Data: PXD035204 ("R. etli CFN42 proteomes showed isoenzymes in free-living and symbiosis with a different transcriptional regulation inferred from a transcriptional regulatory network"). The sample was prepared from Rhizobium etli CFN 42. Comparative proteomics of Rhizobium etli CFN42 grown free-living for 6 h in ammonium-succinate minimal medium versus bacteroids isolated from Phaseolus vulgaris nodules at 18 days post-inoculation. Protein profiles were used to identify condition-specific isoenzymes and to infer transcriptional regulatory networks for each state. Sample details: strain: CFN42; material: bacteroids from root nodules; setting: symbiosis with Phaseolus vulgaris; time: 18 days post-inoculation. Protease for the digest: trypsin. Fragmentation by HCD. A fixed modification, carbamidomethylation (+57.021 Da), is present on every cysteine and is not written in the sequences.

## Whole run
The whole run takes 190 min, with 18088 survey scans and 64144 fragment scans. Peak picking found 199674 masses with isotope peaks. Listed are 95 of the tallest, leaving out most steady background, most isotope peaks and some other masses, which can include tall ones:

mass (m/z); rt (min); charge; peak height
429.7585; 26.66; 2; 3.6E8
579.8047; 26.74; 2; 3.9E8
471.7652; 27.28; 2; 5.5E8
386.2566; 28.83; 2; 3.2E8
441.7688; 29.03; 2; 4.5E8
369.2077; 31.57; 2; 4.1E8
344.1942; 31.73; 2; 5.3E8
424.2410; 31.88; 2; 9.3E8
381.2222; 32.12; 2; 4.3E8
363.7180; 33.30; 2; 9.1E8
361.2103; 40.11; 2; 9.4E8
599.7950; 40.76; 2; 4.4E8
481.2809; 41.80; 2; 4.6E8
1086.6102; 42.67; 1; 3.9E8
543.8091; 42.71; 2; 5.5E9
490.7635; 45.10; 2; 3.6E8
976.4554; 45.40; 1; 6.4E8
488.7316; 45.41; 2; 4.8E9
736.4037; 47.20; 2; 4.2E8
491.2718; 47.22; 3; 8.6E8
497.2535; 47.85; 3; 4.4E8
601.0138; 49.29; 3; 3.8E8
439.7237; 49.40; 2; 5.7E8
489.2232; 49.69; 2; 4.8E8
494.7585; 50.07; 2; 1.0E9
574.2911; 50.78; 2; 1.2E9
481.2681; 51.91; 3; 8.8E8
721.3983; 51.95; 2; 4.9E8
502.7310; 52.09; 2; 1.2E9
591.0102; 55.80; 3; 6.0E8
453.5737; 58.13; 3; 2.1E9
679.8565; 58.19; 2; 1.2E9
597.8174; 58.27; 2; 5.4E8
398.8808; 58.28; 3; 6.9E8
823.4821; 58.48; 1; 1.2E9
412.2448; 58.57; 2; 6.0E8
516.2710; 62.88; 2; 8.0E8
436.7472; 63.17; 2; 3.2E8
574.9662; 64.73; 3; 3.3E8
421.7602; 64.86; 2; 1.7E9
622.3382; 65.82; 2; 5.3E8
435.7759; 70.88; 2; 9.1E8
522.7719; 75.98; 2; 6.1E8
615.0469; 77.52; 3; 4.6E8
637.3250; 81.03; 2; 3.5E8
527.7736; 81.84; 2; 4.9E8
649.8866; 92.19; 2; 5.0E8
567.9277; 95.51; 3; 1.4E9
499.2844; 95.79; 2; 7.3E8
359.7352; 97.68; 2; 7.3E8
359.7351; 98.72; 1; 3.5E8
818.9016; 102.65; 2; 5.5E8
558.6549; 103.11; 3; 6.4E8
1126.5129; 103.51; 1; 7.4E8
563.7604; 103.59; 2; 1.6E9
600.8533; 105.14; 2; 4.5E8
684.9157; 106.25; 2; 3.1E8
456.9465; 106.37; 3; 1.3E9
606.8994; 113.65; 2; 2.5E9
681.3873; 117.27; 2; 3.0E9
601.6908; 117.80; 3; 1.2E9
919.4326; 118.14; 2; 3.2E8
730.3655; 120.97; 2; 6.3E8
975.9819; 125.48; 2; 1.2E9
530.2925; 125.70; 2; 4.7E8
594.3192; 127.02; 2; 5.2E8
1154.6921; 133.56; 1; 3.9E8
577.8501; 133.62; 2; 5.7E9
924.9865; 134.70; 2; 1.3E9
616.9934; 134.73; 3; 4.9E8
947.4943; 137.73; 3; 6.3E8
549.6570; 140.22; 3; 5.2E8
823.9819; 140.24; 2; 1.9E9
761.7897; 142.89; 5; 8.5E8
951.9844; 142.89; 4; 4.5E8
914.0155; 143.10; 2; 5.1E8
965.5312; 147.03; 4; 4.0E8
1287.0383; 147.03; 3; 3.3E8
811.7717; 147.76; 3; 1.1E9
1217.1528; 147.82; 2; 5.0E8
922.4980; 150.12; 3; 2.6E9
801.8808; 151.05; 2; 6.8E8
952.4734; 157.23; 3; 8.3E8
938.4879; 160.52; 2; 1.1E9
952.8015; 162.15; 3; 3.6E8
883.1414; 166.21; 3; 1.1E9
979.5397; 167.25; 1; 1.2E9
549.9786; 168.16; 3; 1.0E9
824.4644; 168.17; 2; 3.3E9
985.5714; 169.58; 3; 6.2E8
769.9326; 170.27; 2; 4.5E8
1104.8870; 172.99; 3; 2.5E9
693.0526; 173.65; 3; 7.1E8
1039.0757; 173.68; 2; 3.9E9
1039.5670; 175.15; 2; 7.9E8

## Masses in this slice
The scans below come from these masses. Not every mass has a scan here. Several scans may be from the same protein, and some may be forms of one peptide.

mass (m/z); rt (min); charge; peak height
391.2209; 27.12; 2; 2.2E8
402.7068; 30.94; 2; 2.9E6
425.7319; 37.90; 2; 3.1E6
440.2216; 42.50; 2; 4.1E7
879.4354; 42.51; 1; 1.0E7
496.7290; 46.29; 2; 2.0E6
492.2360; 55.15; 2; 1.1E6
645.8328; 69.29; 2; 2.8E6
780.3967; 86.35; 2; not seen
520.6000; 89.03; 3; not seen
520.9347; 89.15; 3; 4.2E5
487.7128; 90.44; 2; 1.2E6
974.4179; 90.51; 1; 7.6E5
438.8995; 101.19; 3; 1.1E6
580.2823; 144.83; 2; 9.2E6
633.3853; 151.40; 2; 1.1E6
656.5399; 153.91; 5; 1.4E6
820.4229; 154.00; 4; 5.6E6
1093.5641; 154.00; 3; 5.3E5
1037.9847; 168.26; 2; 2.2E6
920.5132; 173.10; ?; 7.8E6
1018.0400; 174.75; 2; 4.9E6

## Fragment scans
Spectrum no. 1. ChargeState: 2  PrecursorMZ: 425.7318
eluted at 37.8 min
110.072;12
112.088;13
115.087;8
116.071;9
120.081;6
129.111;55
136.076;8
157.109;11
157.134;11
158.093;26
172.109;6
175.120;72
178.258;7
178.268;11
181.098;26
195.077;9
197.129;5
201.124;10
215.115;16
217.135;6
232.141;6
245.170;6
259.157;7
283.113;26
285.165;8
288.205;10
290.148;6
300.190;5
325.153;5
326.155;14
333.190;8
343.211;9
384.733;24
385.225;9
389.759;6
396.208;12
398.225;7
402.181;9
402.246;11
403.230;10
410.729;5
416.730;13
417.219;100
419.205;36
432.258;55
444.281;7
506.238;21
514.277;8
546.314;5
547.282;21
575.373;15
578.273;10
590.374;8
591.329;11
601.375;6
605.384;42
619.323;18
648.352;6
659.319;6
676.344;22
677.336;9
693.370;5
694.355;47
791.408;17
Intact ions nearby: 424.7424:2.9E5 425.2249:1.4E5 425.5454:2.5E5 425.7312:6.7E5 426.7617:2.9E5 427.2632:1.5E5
Peak labels: 175.120 -> y1, 232.141 -> y2, 432.258 -> y4, 547.282 -> y5, 694.355 -> y6, 419.205 -> b3, 506.238 -> b4, 619.323 -> b5, 676.344 -> b6, 157.109 -> y1-H2O, 158.093 -> y1-NH3, 215.115 -> y2-NH3, 402.181 -> b3-NH3, 659.319 -> b6-NH3, 591.329 -> a5, 648.352 -> a6, 416.730 -> precursor-H2O++, 417.219 -> precursor-NH3++, 201.124 -> internal SL, 112.088 -> immonium R-NH3, 120.081 -> immonium F
Best candidate: RFDSLGR (confident)

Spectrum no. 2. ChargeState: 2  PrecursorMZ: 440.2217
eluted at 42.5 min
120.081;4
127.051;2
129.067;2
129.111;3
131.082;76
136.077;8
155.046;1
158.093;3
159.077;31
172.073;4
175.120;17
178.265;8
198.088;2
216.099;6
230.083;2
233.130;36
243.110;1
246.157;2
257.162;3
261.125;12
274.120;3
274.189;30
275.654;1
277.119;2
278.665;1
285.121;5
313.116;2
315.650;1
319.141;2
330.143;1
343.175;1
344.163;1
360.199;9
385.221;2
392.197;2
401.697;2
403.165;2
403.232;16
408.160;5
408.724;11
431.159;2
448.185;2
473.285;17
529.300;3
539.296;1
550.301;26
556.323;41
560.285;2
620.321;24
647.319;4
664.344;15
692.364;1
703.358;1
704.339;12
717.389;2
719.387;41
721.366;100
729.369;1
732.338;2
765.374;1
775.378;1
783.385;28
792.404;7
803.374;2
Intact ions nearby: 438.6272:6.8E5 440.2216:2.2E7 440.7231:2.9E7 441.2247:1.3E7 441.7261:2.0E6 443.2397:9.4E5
Peak labels: 175.120 -> y1, 274.189 -> y2, 403.232 -> y3, 550.301 -> y4, 275.654 -> y4++, 664.344 -> y5, 721.366 -> y6, 792.404 -> y7, 159.077 -> b2, 216.099 -> b3, 330.143 -> b4, 158.093 -> y1-NH3, 257.162 -> y2-NH3, 385.221 -> y3-H2O, 647.319 -> y5-NH3, 703.358 -> y6-H2O, 704.339 -> y6-NH3, 775.378 -> y7-NH3, 198.088 -> b3-H2O, 313.116 -> b4-NH3, 131.082 -> a2, 129.067 -> internal AG, 172.073 -> internal GN, 243.110 -> internal AGN, 277.119 -> internal FE, 319.141 -> internal GNF, 448.185 -> internal GNFE, 120.081 -> immonium F
Best candidate: SAGNFEVR (confident)

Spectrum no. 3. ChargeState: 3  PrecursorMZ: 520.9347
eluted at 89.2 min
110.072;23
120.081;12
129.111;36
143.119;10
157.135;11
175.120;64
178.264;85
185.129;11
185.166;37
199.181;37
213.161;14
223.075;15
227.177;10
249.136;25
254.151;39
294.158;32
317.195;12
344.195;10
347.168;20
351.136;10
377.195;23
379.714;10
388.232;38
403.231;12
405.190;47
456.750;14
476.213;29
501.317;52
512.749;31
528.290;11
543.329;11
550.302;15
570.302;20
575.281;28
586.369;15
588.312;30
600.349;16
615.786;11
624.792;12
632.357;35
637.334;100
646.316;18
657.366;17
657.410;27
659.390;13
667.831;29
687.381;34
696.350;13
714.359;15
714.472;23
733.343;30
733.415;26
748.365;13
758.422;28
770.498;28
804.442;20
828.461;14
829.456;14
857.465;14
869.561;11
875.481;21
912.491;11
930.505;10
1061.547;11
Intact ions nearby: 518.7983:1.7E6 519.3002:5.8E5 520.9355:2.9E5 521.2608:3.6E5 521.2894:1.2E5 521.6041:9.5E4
Peak labels: 175.120 -> y1, 347.168 -> y3, 476.213 -> y4, 575.281 -> y5, 646.316 -> y6, 733.343 -> y7, 714.359 -> b7, 696.350 -> b7-H2O, 110.072 -> immonium H
Best candidate: GAHIYATISAVEGDR isolated at M+1 (confident)

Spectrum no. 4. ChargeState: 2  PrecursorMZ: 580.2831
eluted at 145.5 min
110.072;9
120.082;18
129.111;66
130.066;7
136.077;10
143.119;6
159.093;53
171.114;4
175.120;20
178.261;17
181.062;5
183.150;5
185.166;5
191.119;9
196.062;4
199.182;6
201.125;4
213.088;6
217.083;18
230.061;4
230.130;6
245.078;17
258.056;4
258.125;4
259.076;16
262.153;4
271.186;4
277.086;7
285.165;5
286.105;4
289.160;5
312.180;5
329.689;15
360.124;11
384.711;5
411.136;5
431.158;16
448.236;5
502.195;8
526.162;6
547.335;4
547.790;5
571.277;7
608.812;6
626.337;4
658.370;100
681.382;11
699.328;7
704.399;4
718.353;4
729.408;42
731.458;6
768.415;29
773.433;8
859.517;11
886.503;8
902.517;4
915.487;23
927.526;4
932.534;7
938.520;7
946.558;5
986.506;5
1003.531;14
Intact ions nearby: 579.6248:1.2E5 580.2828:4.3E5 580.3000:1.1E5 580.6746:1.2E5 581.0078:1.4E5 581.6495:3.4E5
Peak labels: 175.120 -> y1, 262.153 -> y2, 448.236 -> y3, 658.370 -> y5, 329.689 -> y5++, 729.408 -> y6, 915.487 -> y7, 245.078 -> b2, 431.158 -> b3, 502.195 -> b4, 217.083 -> a2, 571.277 -> precursor-H2O++, 230.130 -> internal WA-CO, 258.125 -> internal WA, 159.093 -> immonium W
Best candidate: DEWAPLWSR (confident)

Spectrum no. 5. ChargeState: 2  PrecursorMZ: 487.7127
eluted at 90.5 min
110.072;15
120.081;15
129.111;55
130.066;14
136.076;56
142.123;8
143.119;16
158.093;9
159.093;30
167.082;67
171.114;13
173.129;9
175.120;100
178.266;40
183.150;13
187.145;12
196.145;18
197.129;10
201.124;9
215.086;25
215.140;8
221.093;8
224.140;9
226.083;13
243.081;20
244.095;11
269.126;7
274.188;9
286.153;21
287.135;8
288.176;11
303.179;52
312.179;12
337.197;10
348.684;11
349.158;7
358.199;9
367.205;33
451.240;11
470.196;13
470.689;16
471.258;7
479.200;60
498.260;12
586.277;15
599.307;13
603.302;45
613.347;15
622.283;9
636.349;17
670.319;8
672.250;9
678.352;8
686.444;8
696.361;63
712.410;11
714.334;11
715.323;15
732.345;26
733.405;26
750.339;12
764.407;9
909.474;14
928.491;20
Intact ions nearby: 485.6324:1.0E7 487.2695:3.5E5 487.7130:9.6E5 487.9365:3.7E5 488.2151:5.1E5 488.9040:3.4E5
Peak labels: 175.120 -> y1, 303.179 -> y2, 603.302 -> y4, 732.345 -> y5, 243.081 -> b2, 672.250 -> b5, 158.093 -> y1-NH3, 286.153 -> y2-NH3, 586.277 -> y4-NH3, 714.334 -> y5-H2O, 715.323 -> y5-NH3, 215.086 -> a2, 479.200 -> precursor-NH3++, 159.093 -> immonium W
Best candidate: [Gln->pyro-Glu]-QMENWQR (confident)

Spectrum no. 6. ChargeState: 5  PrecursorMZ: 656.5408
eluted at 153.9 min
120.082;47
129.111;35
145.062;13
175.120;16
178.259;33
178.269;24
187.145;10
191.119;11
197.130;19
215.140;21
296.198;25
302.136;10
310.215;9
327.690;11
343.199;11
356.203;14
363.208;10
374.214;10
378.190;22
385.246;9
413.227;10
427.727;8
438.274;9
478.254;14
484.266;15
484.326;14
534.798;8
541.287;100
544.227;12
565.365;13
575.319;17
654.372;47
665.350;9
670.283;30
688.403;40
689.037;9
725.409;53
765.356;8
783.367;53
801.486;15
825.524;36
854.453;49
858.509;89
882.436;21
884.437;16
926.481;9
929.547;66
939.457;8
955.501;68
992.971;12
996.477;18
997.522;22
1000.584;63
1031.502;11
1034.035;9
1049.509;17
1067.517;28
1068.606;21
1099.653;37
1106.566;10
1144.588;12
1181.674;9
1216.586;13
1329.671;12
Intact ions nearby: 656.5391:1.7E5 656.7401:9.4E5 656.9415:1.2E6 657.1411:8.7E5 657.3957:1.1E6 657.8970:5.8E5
Peak labels: 175.120 -> y1, 413.227 -> y3, 484.266 -> y4, 541.287 -> y5, 654.372 -> y6, 327.690 -> y6++, 725.409 -> y7, 363.208 -> y7++, 854.453 -> y8, 427.727 -> y8++, 955.501 -> y9, 478.254 -> y9++, 534.798 -> y10++, 1181.674 -> y11, 689.037 -> y19+++, 145.062 -> b2, 670.283 -> b7, 783.367 -> b8, 882.436 -> b9, 939.457 -> b10, 996.477 -> b11, 1067.517 -> b12, 992.971 -> b20++, 1049.509 -> b21++, 765.356 -> b8-H2O, 302.136 -> internal TEA, 120.082 -> immonium F
Best candidate: SGESTHALVGGAFAAERPDMILLTEAIGAHTR (confident)
Likely interfering peptide: ITVAAGILTDLAR [z=2] - 215.140 -> b2, 385.246 -> b4, 575.319 -> y5, 688.403 -> y6, 801.486 -> y7, 858.509 -> y8, 929.547 -> y9, 1000.584 -> y10, 1099.653 -> y11

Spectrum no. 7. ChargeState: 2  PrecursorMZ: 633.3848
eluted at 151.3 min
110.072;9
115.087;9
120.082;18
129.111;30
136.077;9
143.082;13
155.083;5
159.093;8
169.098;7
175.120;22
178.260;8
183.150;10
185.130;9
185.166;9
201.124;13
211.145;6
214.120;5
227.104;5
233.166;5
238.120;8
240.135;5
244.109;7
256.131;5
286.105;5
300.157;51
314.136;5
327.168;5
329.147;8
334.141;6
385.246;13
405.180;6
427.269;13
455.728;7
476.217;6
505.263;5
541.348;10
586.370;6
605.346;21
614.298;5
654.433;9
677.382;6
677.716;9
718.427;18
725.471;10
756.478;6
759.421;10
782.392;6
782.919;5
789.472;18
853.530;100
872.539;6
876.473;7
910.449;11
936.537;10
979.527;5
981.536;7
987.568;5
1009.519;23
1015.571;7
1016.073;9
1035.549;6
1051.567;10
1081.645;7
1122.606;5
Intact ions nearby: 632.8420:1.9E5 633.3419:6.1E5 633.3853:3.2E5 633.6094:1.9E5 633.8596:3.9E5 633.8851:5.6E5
Peak labels: 175.120 -> y1, 586.370 -> y5, 756.478 -> y7, 853.530 -> y8, 427.269 -> y8++, 1081.645 -> y10, 185.130 -> b2, 300.157 -> b3
Best candidate: LADIPGILLQGR (confident)
Likely interfering peptide: AAADFALGM[Oxidation]LLR [z=2] - 143.082 -> b2, 214.120 -> b3, 329.147 -> b4, 476.217 -> b5, 605.346 -> y5, 718.427 -> y6, 789.472 -> y7, 936.537 -> y8, 1051.567 -> y9, 1122.606 -> y10

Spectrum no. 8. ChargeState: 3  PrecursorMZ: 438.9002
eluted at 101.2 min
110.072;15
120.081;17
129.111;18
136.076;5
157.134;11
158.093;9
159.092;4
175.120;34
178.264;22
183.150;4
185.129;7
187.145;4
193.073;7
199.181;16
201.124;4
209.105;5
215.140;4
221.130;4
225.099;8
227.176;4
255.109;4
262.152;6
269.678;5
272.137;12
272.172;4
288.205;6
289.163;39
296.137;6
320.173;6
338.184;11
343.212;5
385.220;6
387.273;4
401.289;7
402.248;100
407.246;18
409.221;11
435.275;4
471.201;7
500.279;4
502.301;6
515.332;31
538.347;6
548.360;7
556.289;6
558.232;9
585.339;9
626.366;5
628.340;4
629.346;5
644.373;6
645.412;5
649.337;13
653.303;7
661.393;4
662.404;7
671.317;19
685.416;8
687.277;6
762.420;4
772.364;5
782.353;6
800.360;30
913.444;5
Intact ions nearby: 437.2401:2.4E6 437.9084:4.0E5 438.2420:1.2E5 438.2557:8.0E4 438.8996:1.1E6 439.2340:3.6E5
Peak labels: 175.120 -> y1, 289.163 -> y2, 402.248 -> y3, 515.332 -> y4, 644.373 -> y5, 201.124 -> b2, 338.184 -> b3, 409.221 -> b4, 556.289 -> b5, 671.317 -> b6, 800.360 -> b7, 913.444 -> b8, 158.093 -> y1-NH3, 272.137 -> y2-NH3, 385.220 -> y3-NH3, 626.366 -> y5-H2O, 320.173 -> b3-H2O, 653.303 -> b6-H2O, 782.353 -> b7-H2O, 772.364 -> a7, 199.181 -> internal LL-CO, 209.105 -> internal HA, 225.099 -> internal SH, 227.176 -> internal LL, 296.137 -> internal SHA, 471.201 -> internal HAFD, 110.072 -> immonium H, 120.081 -> immonium F
Best candidate: LSHAFDELLNR (confident)

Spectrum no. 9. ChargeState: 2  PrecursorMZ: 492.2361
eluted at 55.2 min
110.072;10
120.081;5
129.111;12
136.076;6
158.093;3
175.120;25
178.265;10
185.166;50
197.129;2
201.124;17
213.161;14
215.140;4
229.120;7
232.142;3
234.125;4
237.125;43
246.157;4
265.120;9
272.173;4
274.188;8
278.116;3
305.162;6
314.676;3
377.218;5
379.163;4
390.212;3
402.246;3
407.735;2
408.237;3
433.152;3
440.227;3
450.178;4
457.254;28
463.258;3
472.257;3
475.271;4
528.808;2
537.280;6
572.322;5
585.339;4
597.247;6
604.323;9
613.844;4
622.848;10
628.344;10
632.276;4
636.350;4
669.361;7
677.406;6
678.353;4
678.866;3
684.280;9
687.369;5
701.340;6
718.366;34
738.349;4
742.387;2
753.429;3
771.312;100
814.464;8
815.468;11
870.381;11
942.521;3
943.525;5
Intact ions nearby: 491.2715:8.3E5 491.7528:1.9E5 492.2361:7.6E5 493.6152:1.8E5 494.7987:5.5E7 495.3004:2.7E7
Peak labels: 175.120 -> y1, 450.178 -> y3, 597.247 -> y4, 684.280 -> y5, 771.312 -> y6, 870.381 -> y7, 213.161 -> b2, 158.093 -> y1-NH3, 433.152 -> y3-NH3, 185.166 -> a2, 120.081 -> immonium F
Best candidate: LVSSFCDR (fairly confident)
Likely interfering peptide: TYNFPQGR [z=2] - 232.142 -> y2, 265.120 -> b2, 379.163 -> b3, 457.254 -> y4, 604.323 -> y5, 718.366 -> y6

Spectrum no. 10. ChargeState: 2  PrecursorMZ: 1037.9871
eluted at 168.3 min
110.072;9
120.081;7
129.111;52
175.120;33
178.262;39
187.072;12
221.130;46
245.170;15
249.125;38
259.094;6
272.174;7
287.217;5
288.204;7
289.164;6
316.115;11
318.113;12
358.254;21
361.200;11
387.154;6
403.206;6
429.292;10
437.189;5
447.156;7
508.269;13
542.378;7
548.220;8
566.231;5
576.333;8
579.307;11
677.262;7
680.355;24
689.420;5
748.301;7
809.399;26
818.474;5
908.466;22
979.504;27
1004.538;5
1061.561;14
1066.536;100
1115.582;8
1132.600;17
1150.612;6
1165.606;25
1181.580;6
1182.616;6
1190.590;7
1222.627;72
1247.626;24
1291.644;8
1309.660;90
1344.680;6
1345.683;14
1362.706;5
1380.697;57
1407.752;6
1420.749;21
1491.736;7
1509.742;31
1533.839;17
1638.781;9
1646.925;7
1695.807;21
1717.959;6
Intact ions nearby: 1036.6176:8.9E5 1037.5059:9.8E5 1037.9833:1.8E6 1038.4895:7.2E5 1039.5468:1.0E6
Peak labels: 175.120 -> y1, 361.200 -> y2, 508.269 -> y3, 579.307 -> y4, 680.355 -> y5, 809.399 -> y6, 908.466 -> y7, 979.504 -> y8, 1066.536 -> y9, 1165.606 -> y10, 1222.627 -> y11, 1309.660 -> y12, 1380.697 -> y13, 1509.742 -> y14, 1638.781 -> y15, 1695.807 -> y16, 249.125 -> b2, 437.189 -> b4, 566.231 -> b5, 1291.644 -> y12-H2O, 1491.736 -> y14-H2O, 548.220 -> b5-H2O, 677.262 -> b6-H2O, 748.301 -> b7-H2O, 221.130 -> a2, 187.072 -> internal GE, 259.094 -> internal EE, 316.115 -> internal GEE, 318.113 -> internal MGE, 387.154 -> internal GEEA, 447.156 -> internal MGEE, 120.081 -> immonium F
Best candidate: TFMGEEASGVSAVETAFWR (confident)

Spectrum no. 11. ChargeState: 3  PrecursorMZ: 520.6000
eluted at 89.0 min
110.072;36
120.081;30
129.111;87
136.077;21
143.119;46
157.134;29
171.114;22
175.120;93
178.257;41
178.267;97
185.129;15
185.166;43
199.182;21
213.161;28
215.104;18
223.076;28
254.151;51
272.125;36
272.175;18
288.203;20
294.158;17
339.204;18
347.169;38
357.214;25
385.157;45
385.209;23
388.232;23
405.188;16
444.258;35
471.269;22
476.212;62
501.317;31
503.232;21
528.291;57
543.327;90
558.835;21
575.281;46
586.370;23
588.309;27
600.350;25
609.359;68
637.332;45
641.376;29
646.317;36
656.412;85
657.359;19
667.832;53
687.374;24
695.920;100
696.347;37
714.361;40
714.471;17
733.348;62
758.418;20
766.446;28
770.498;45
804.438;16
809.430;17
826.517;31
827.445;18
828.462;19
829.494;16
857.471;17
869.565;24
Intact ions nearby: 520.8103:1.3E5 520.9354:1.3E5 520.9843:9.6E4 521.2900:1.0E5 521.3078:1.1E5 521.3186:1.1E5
Peak labels: 175.120 -> y1, 347.169 -> y3, 476.212 -> y4, 575.281 -> y5, 646.317 -> y6, 733.348 -> y7, 714.361 -> b7, 827.445 -> b8, 696.347 -> b7-H2O, 809.430 -> b8-H2O, 110.072 -> immonium H, 136.077 -> immonium Y
Best candidate: GAHIYATISAVEGDR (confident)
Likely interfering peptide: VDGLIVTPAR [z=2] - 215.104 -> b2, 272.125 -> b3, 385.209 -> b4, 444.258 -> y4, 543.327 -> y5, 656.412 -> y6, 826.517 -> y8

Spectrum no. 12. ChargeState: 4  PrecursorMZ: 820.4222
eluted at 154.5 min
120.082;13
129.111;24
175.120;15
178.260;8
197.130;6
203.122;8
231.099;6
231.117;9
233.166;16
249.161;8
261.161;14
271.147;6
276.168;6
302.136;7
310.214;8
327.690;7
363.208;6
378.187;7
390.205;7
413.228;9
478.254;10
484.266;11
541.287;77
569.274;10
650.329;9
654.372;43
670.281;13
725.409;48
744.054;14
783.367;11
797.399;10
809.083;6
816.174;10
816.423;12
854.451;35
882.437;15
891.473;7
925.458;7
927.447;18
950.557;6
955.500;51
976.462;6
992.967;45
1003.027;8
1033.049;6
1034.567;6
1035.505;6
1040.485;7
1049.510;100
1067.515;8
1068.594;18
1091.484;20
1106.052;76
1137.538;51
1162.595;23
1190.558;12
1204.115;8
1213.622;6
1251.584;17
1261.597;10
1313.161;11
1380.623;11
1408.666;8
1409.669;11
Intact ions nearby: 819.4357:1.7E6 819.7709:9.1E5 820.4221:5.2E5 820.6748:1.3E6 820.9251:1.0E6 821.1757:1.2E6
The same neutral mass as scan 6, in a different charge state. The peaks in common include scan 6's y5, y6, y6++, y7, y7++, y8, y9 and y9++.
Peak labels: 175.120 -> y1, 276.168 -> y2, 413.228 -> y3, 484.266 -> y4, 541.287 -> y5, 271.147 -> y5++, 654.372 -> y6, 327.690 -> y6++, 725.409 -> y7, 363.208 -> y7++, 854.451 -> y8, 955.500 -> y9, 478.254 -> y9++, 1068.594 -> y10, 1033.049 -> y19++, 670.281 -> b7, 783.367 -> b8, 882.437 -> b9, 1067.515 -> b12, 927.447 -> b19++, 992.967 -> b20++, 1049.510 -> b21++, 1106.052 -> b22++, 1162.595 -> b23++, 809.083 -> b24+++, 1313.161 -> b26++, 1204.115 -> b24-H2O++, 816.174 -> precursor-NH3++++, 231.099 -> internal TE, 302.136 -> internal TEA, 120.082 -> immonium F, 816.423 -> precursor-NH3++++ iso1
Best candidate: SGESTHALVGGAFAAERPDMILLTEAIGAHTR (confident)

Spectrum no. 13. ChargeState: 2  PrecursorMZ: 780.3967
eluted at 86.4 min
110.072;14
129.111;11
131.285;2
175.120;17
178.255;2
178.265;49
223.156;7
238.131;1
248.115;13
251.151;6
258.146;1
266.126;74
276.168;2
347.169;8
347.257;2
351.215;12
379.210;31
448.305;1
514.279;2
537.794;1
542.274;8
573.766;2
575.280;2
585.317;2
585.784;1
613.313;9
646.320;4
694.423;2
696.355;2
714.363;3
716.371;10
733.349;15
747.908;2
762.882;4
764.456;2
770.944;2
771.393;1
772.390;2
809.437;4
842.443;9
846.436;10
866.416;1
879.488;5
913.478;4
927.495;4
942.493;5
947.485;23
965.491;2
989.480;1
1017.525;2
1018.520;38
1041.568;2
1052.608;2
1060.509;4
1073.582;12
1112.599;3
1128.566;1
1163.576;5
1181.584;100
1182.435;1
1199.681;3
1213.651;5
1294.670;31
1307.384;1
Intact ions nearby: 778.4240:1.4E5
Same neutral mass as scan 11, at another charge, but 3 min earlier. The peaks in common include that scan's b7, y1, y3, y5, y6 and y7.
Peak labels: 175.120 -> y1, 347.169 -> y3, 575.280 -> y5, 646.320 -> y6, 733.349 -> y7, 846.436 -> y8, 947.485 -> y9, 1018.520 -> y10, 1181.584 -> y11, 1294.670 -> y12, 716.371 -> y13++, 266.126 -> b3, 379.210 -> b4, 542.274 -> b5, 613.313 -> b6, 714.363 -> b7, 1163.576 -> y11-H2O, 248.115 -> b3-H2O, 696.355 -> b7-H2O, 809.437 -> b8-H2O, 238.131 -> a3, 351.215 -> a4, 514.279 -> a5, 585.317 -> a6, 771.393 -> precursor-H2O++, 223.156 -> internal HI-CO, 251.151 -> internal HI, 258.146 -> internal SAV, 110.072 -> immonium H
Best candidate: GAHIYATISAVEGDR (confident)

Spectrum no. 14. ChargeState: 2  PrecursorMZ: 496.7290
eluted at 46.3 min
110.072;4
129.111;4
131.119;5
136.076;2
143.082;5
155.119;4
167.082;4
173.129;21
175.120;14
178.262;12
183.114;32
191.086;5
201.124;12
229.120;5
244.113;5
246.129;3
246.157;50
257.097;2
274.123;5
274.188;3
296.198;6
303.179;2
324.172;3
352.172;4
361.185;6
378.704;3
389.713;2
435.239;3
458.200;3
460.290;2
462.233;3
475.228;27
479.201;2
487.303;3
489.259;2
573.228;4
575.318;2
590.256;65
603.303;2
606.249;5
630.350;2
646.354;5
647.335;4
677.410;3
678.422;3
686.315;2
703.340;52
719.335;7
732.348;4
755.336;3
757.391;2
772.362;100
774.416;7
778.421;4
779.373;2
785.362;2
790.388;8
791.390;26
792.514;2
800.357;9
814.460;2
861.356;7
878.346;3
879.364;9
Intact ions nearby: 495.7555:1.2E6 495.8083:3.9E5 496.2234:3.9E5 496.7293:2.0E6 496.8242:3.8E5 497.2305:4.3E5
Peak labels: 175.120 -> y1, 303.179 -> y2, 489.259 -> y3, 603.303 -> y4, 732.348 -> y5
Best candidate: QMENWQR isolated at M+1 (leaning)

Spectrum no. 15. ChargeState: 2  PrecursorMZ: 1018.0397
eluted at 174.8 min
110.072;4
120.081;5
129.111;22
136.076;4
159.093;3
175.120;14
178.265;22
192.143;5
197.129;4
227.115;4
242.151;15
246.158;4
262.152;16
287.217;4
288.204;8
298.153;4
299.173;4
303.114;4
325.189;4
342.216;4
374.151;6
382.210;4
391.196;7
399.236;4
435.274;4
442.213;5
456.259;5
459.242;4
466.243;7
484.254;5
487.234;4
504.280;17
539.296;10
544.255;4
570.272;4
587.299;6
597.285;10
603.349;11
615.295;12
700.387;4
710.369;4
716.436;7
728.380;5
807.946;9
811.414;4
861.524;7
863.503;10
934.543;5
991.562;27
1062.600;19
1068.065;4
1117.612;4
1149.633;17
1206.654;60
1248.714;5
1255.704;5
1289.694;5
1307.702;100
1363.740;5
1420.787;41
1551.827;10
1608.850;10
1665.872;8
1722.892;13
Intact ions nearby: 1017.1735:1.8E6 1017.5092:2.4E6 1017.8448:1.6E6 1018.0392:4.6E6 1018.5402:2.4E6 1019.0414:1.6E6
Peak labels: 175.120 -> y1, 262.152 -> y2, 391.196 -> y3, 504.280 -> y4, 603.349 -> y5, 716.436 -> y6, 863.503 -> y7, 934.543 -> y8, 991.562 -> y9, 1062.600 -> y10, 1149.633 -> y11, 1206.654 -> y12, 1307.702 -> y13, 1420.787 -> y14, 1551.827 -> y15, 1608.850 -> y16, 1665.872 -> y17, 1722.892 -> y18, 242.151 -> b3, 484.254 -> b7, 615.295 -> b8, 728.380 -> b9, 1289.694 -> y13-H2O, 466.243 -> b7-H2O, 597.285 -> b8-H2O, 710.369 -> b9-H2O, 811.414 -> b10-H2O, 456.259 -> a7, 587.299 -> a8, 700.387 -> a9, 299.173 -> internal GLAG, 303.114 -> internal GGGM, 120.081 -> immonium F
Best candidate: AGLAGGGMITGSAGAFLVLESR (confident)

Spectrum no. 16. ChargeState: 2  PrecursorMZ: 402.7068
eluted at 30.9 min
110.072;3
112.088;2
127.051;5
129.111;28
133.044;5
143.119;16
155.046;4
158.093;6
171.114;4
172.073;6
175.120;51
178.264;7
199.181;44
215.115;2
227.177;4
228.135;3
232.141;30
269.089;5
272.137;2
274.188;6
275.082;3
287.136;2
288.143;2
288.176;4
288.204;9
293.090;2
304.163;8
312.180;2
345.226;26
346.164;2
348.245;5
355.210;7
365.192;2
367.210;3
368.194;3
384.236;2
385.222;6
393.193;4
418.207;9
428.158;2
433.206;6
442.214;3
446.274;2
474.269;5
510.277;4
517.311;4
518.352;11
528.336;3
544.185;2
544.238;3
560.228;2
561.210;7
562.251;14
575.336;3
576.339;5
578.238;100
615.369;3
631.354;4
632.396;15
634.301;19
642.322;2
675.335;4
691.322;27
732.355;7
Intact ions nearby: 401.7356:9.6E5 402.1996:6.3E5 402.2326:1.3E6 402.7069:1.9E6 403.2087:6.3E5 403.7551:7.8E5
Peak labels: 175.120 -> y1, 274.188 -> y2, 345.226 -> y3, 474.269 -> y4, 634.301 -> y5, 171.114 -> b2, 158.093 -> y1-NH3, 143.119 -> a2, 112.088 -> immonium R-NH3, 133.044 -> immonium C(cam)
Best candidate: AVCEAVR (leaning)

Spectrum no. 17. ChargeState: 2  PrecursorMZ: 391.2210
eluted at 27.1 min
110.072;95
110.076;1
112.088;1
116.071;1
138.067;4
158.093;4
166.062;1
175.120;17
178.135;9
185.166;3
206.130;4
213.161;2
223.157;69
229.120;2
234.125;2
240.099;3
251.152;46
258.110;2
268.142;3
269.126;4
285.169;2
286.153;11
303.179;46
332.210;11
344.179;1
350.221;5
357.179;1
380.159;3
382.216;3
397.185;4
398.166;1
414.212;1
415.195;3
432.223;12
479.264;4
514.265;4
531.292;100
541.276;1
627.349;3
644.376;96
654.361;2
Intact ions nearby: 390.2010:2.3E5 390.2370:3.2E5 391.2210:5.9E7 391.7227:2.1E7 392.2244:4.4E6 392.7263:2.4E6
Peak labels: none made
Best candidate: unknown

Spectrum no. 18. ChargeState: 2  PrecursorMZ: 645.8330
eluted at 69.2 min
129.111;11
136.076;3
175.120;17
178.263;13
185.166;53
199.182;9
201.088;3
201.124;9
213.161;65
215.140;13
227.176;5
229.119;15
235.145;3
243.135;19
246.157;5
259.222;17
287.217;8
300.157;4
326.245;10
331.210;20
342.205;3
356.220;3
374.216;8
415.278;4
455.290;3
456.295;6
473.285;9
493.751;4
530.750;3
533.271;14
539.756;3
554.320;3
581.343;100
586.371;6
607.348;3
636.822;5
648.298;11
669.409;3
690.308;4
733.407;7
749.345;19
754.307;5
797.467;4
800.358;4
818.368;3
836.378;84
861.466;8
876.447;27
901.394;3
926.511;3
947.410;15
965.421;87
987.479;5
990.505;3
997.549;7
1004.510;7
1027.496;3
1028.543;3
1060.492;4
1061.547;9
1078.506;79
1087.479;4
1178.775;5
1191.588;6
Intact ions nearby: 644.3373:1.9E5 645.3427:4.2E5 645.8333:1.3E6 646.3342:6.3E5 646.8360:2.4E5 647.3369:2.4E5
Peak labels: 175.120 -> y1, 331.210 -> y3, 533.271 -> y5, 648.298 -> y6, 749.345 -> y7, 836.378 -> y8, 965.421 -> y9, 1078.506 -> y10, 539.756 -> y10++, 1191.588 -> y11, 213.161 -> b2, 326.245 -> b3, 455.290 -> b4, 818.368 -> y8-H2O, 947.410 -> y9-H2O, 1060.492 -> y10-H2O, 530.750 -> y10-H2O++, 185.166 -> a2, 636.822 -> precursor-H2O++, 199.182 -> internal LI-CO, 215.140 -> internal IE-CO, 227.176 -> internal LI, 243.135 -> internal IE, 356.220 -> internal LIE
Best candidate: VLIESTDSDGVR (confident)
Likely interfering peptide: VEAEQM[Oxidation]IVQAR [z=2] - 229.119 -> b2, 246.157 -> y2, 300.157 -> b3, 374.216 -> y3, 473.285 -> y4, 586.371 -> y5, 733.407 -> y6, 861.466 -> y7, 990.505 -> y8, 1061.547 -> y9

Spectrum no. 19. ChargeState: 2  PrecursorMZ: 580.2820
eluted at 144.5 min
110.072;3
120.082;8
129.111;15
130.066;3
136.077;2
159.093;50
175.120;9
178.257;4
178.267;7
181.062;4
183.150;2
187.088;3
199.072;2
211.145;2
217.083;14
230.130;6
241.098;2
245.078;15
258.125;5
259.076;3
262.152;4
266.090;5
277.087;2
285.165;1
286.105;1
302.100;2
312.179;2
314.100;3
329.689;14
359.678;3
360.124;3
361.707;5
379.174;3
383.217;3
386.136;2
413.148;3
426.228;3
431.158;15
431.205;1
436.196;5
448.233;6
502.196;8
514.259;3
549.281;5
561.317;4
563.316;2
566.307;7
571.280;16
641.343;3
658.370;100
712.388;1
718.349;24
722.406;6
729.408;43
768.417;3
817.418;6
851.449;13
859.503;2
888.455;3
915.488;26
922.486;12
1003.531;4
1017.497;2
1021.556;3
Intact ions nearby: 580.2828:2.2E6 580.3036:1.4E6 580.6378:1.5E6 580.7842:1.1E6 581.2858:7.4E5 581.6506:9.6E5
The same precursor as scan 4. Shared peaks include that scan's b4, y1, y2, y3, y5, y5++, y6 and y7.
Peak labels: 175.120 -> y1, 262.152 -> y2, 448.233 -> y3, 561.317 -> y4, 658.370 -> y5, 329.689 -> y5++, 729.408 -> y6, 915.488 -> y7, 245.078 -> b2, 431.158 -> b3, 502.196 -> b4, 431.205 -> y3-NH3, 641.343 -> y5-NH3, 712.388 -> y6-NH3, 514.259 -> y8-NH3++, 413.148 -> b3-H2O, 217.083 -> a2, 571.280 -> precursor-H2O++, 183.150 -> internal PL-CO, 211.145 -> internal PL, 230.130 -> internal WA-CO, 258.125 -> internal WA, 159.093 -> immonium W
Best candidate: DEWAPLWSR (confident)

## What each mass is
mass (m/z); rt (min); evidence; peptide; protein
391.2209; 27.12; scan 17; unlabelled; -
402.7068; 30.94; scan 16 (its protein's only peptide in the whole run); AVCEAVR (uncertain); Probable lipase/esterase protein (Q2K1I2), if the peptide is right (rests on one peptide)
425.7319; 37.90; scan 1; RFDSLGR; leuA1
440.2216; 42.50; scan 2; SAGNFEVR; Probable 3-oxoacyl-(Acyl-acp) synthase II protein (Q2K7D3)
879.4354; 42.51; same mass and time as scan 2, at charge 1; SAGNFEVR; Probable 3-oxoacyl-(Acyl-acp) synthase II protein (Q2K7D3)
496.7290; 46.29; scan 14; QMENWQR isolated at M+1 (uncertain); Probable 3-oxoacyl-(Acyl-acp) synthase II protein (Q2K7D3), if the peptide is right
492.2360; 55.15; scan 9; LVSSFCDR; dppDch3
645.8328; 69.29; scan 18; VLIESTDSDGVR; leuA1
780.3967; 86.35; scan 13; GAHIYATISAVEGDR; Probable 3-oxoacyl-(Acyl-acp) synthase II protein (Q2K7D3)
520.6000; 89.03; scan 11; GAHIYATISAVEGDR; Probable 3-oxoacyl-(Acyl-acp) synthase II protein (Q2K7D3)
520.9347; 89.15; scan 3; GAHIYATISAVEGDR isolated at M+1; Probable 3-oxoacyl-(Acyl-acp) synthase II protein (Q2K7D3)
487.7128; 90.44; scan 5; [Gln->pyro-Glu]-QMENWQR; Probable 3-oxoacyl-(Acyl-acp) synthase II protein (Q2K7D3)
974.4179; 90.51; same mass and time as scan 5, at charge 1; [Gln->pyro-Glu]-QMENWQR; Probable 3-oxoacyl-(Acyl-acp) synthase II protein (Q2K7D3)
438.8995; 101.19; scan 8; LSHAFDELLNR; leuA1
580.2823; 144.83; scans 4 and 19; DEWAPLWSR; Probable 3-oxoacyl-(Acyl-acp) synthase II protein (Q2K7D3)
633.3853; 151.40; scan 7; LADIPGILLQGR; pipch2
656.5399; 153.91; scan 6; SGESTHALVGGAFAAERPDMILLTEAIGAHTR; Probable 3-oxoacyl-(Acyl-acp) synthase II protein (Q2K7D3)
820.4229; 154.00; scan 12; SGESTHALVGGAFAAERPDMILLTEAIGAHTR; Probable 3-oxoacyl-(Acyl-acp) synthase II protein (Q2K7D3)
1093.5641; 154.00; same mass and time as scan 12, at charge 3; SGESTHALVGGAFAAERPDMILLTEAIGAHTR; Probable 3-oxoacyl-(Acyl-acp) synthase II protein (Q2K7D3)
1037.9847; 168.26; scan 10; TFMGEEASGVSAVETAFWR; Probable 3-oxoacyl-(Acyl-acp) synthase II protein (Q2K7D3)
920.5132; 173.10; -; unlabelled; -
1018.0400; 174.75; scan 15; AGLAGGGMITGSAGAFLVLESR; Probable 3-oxoacyl-(Acyl-acp) synthase II protein (Q2K7D3)

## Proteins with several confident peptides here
- Scans 1, 8 and 18: 3 peptides of Citramalate synthase (leuA1, Q2KAB4). These scans cover residues 276-286, 412-418 and 487-498 of its 537 residues.
- Scans 2, 3, 4, 5, 6, 10, 11, 12, 13, 15 and 19: 7 peptides of Probable 3-oxoacyl-(Acyl-acp) synthase II protein (RHE_CH02476, Q2K7D3). These scans cover residues 70-76, 171-189, 192-254, 261-275 and 279-286 of its 401 residues. Scan 14 may belong here too.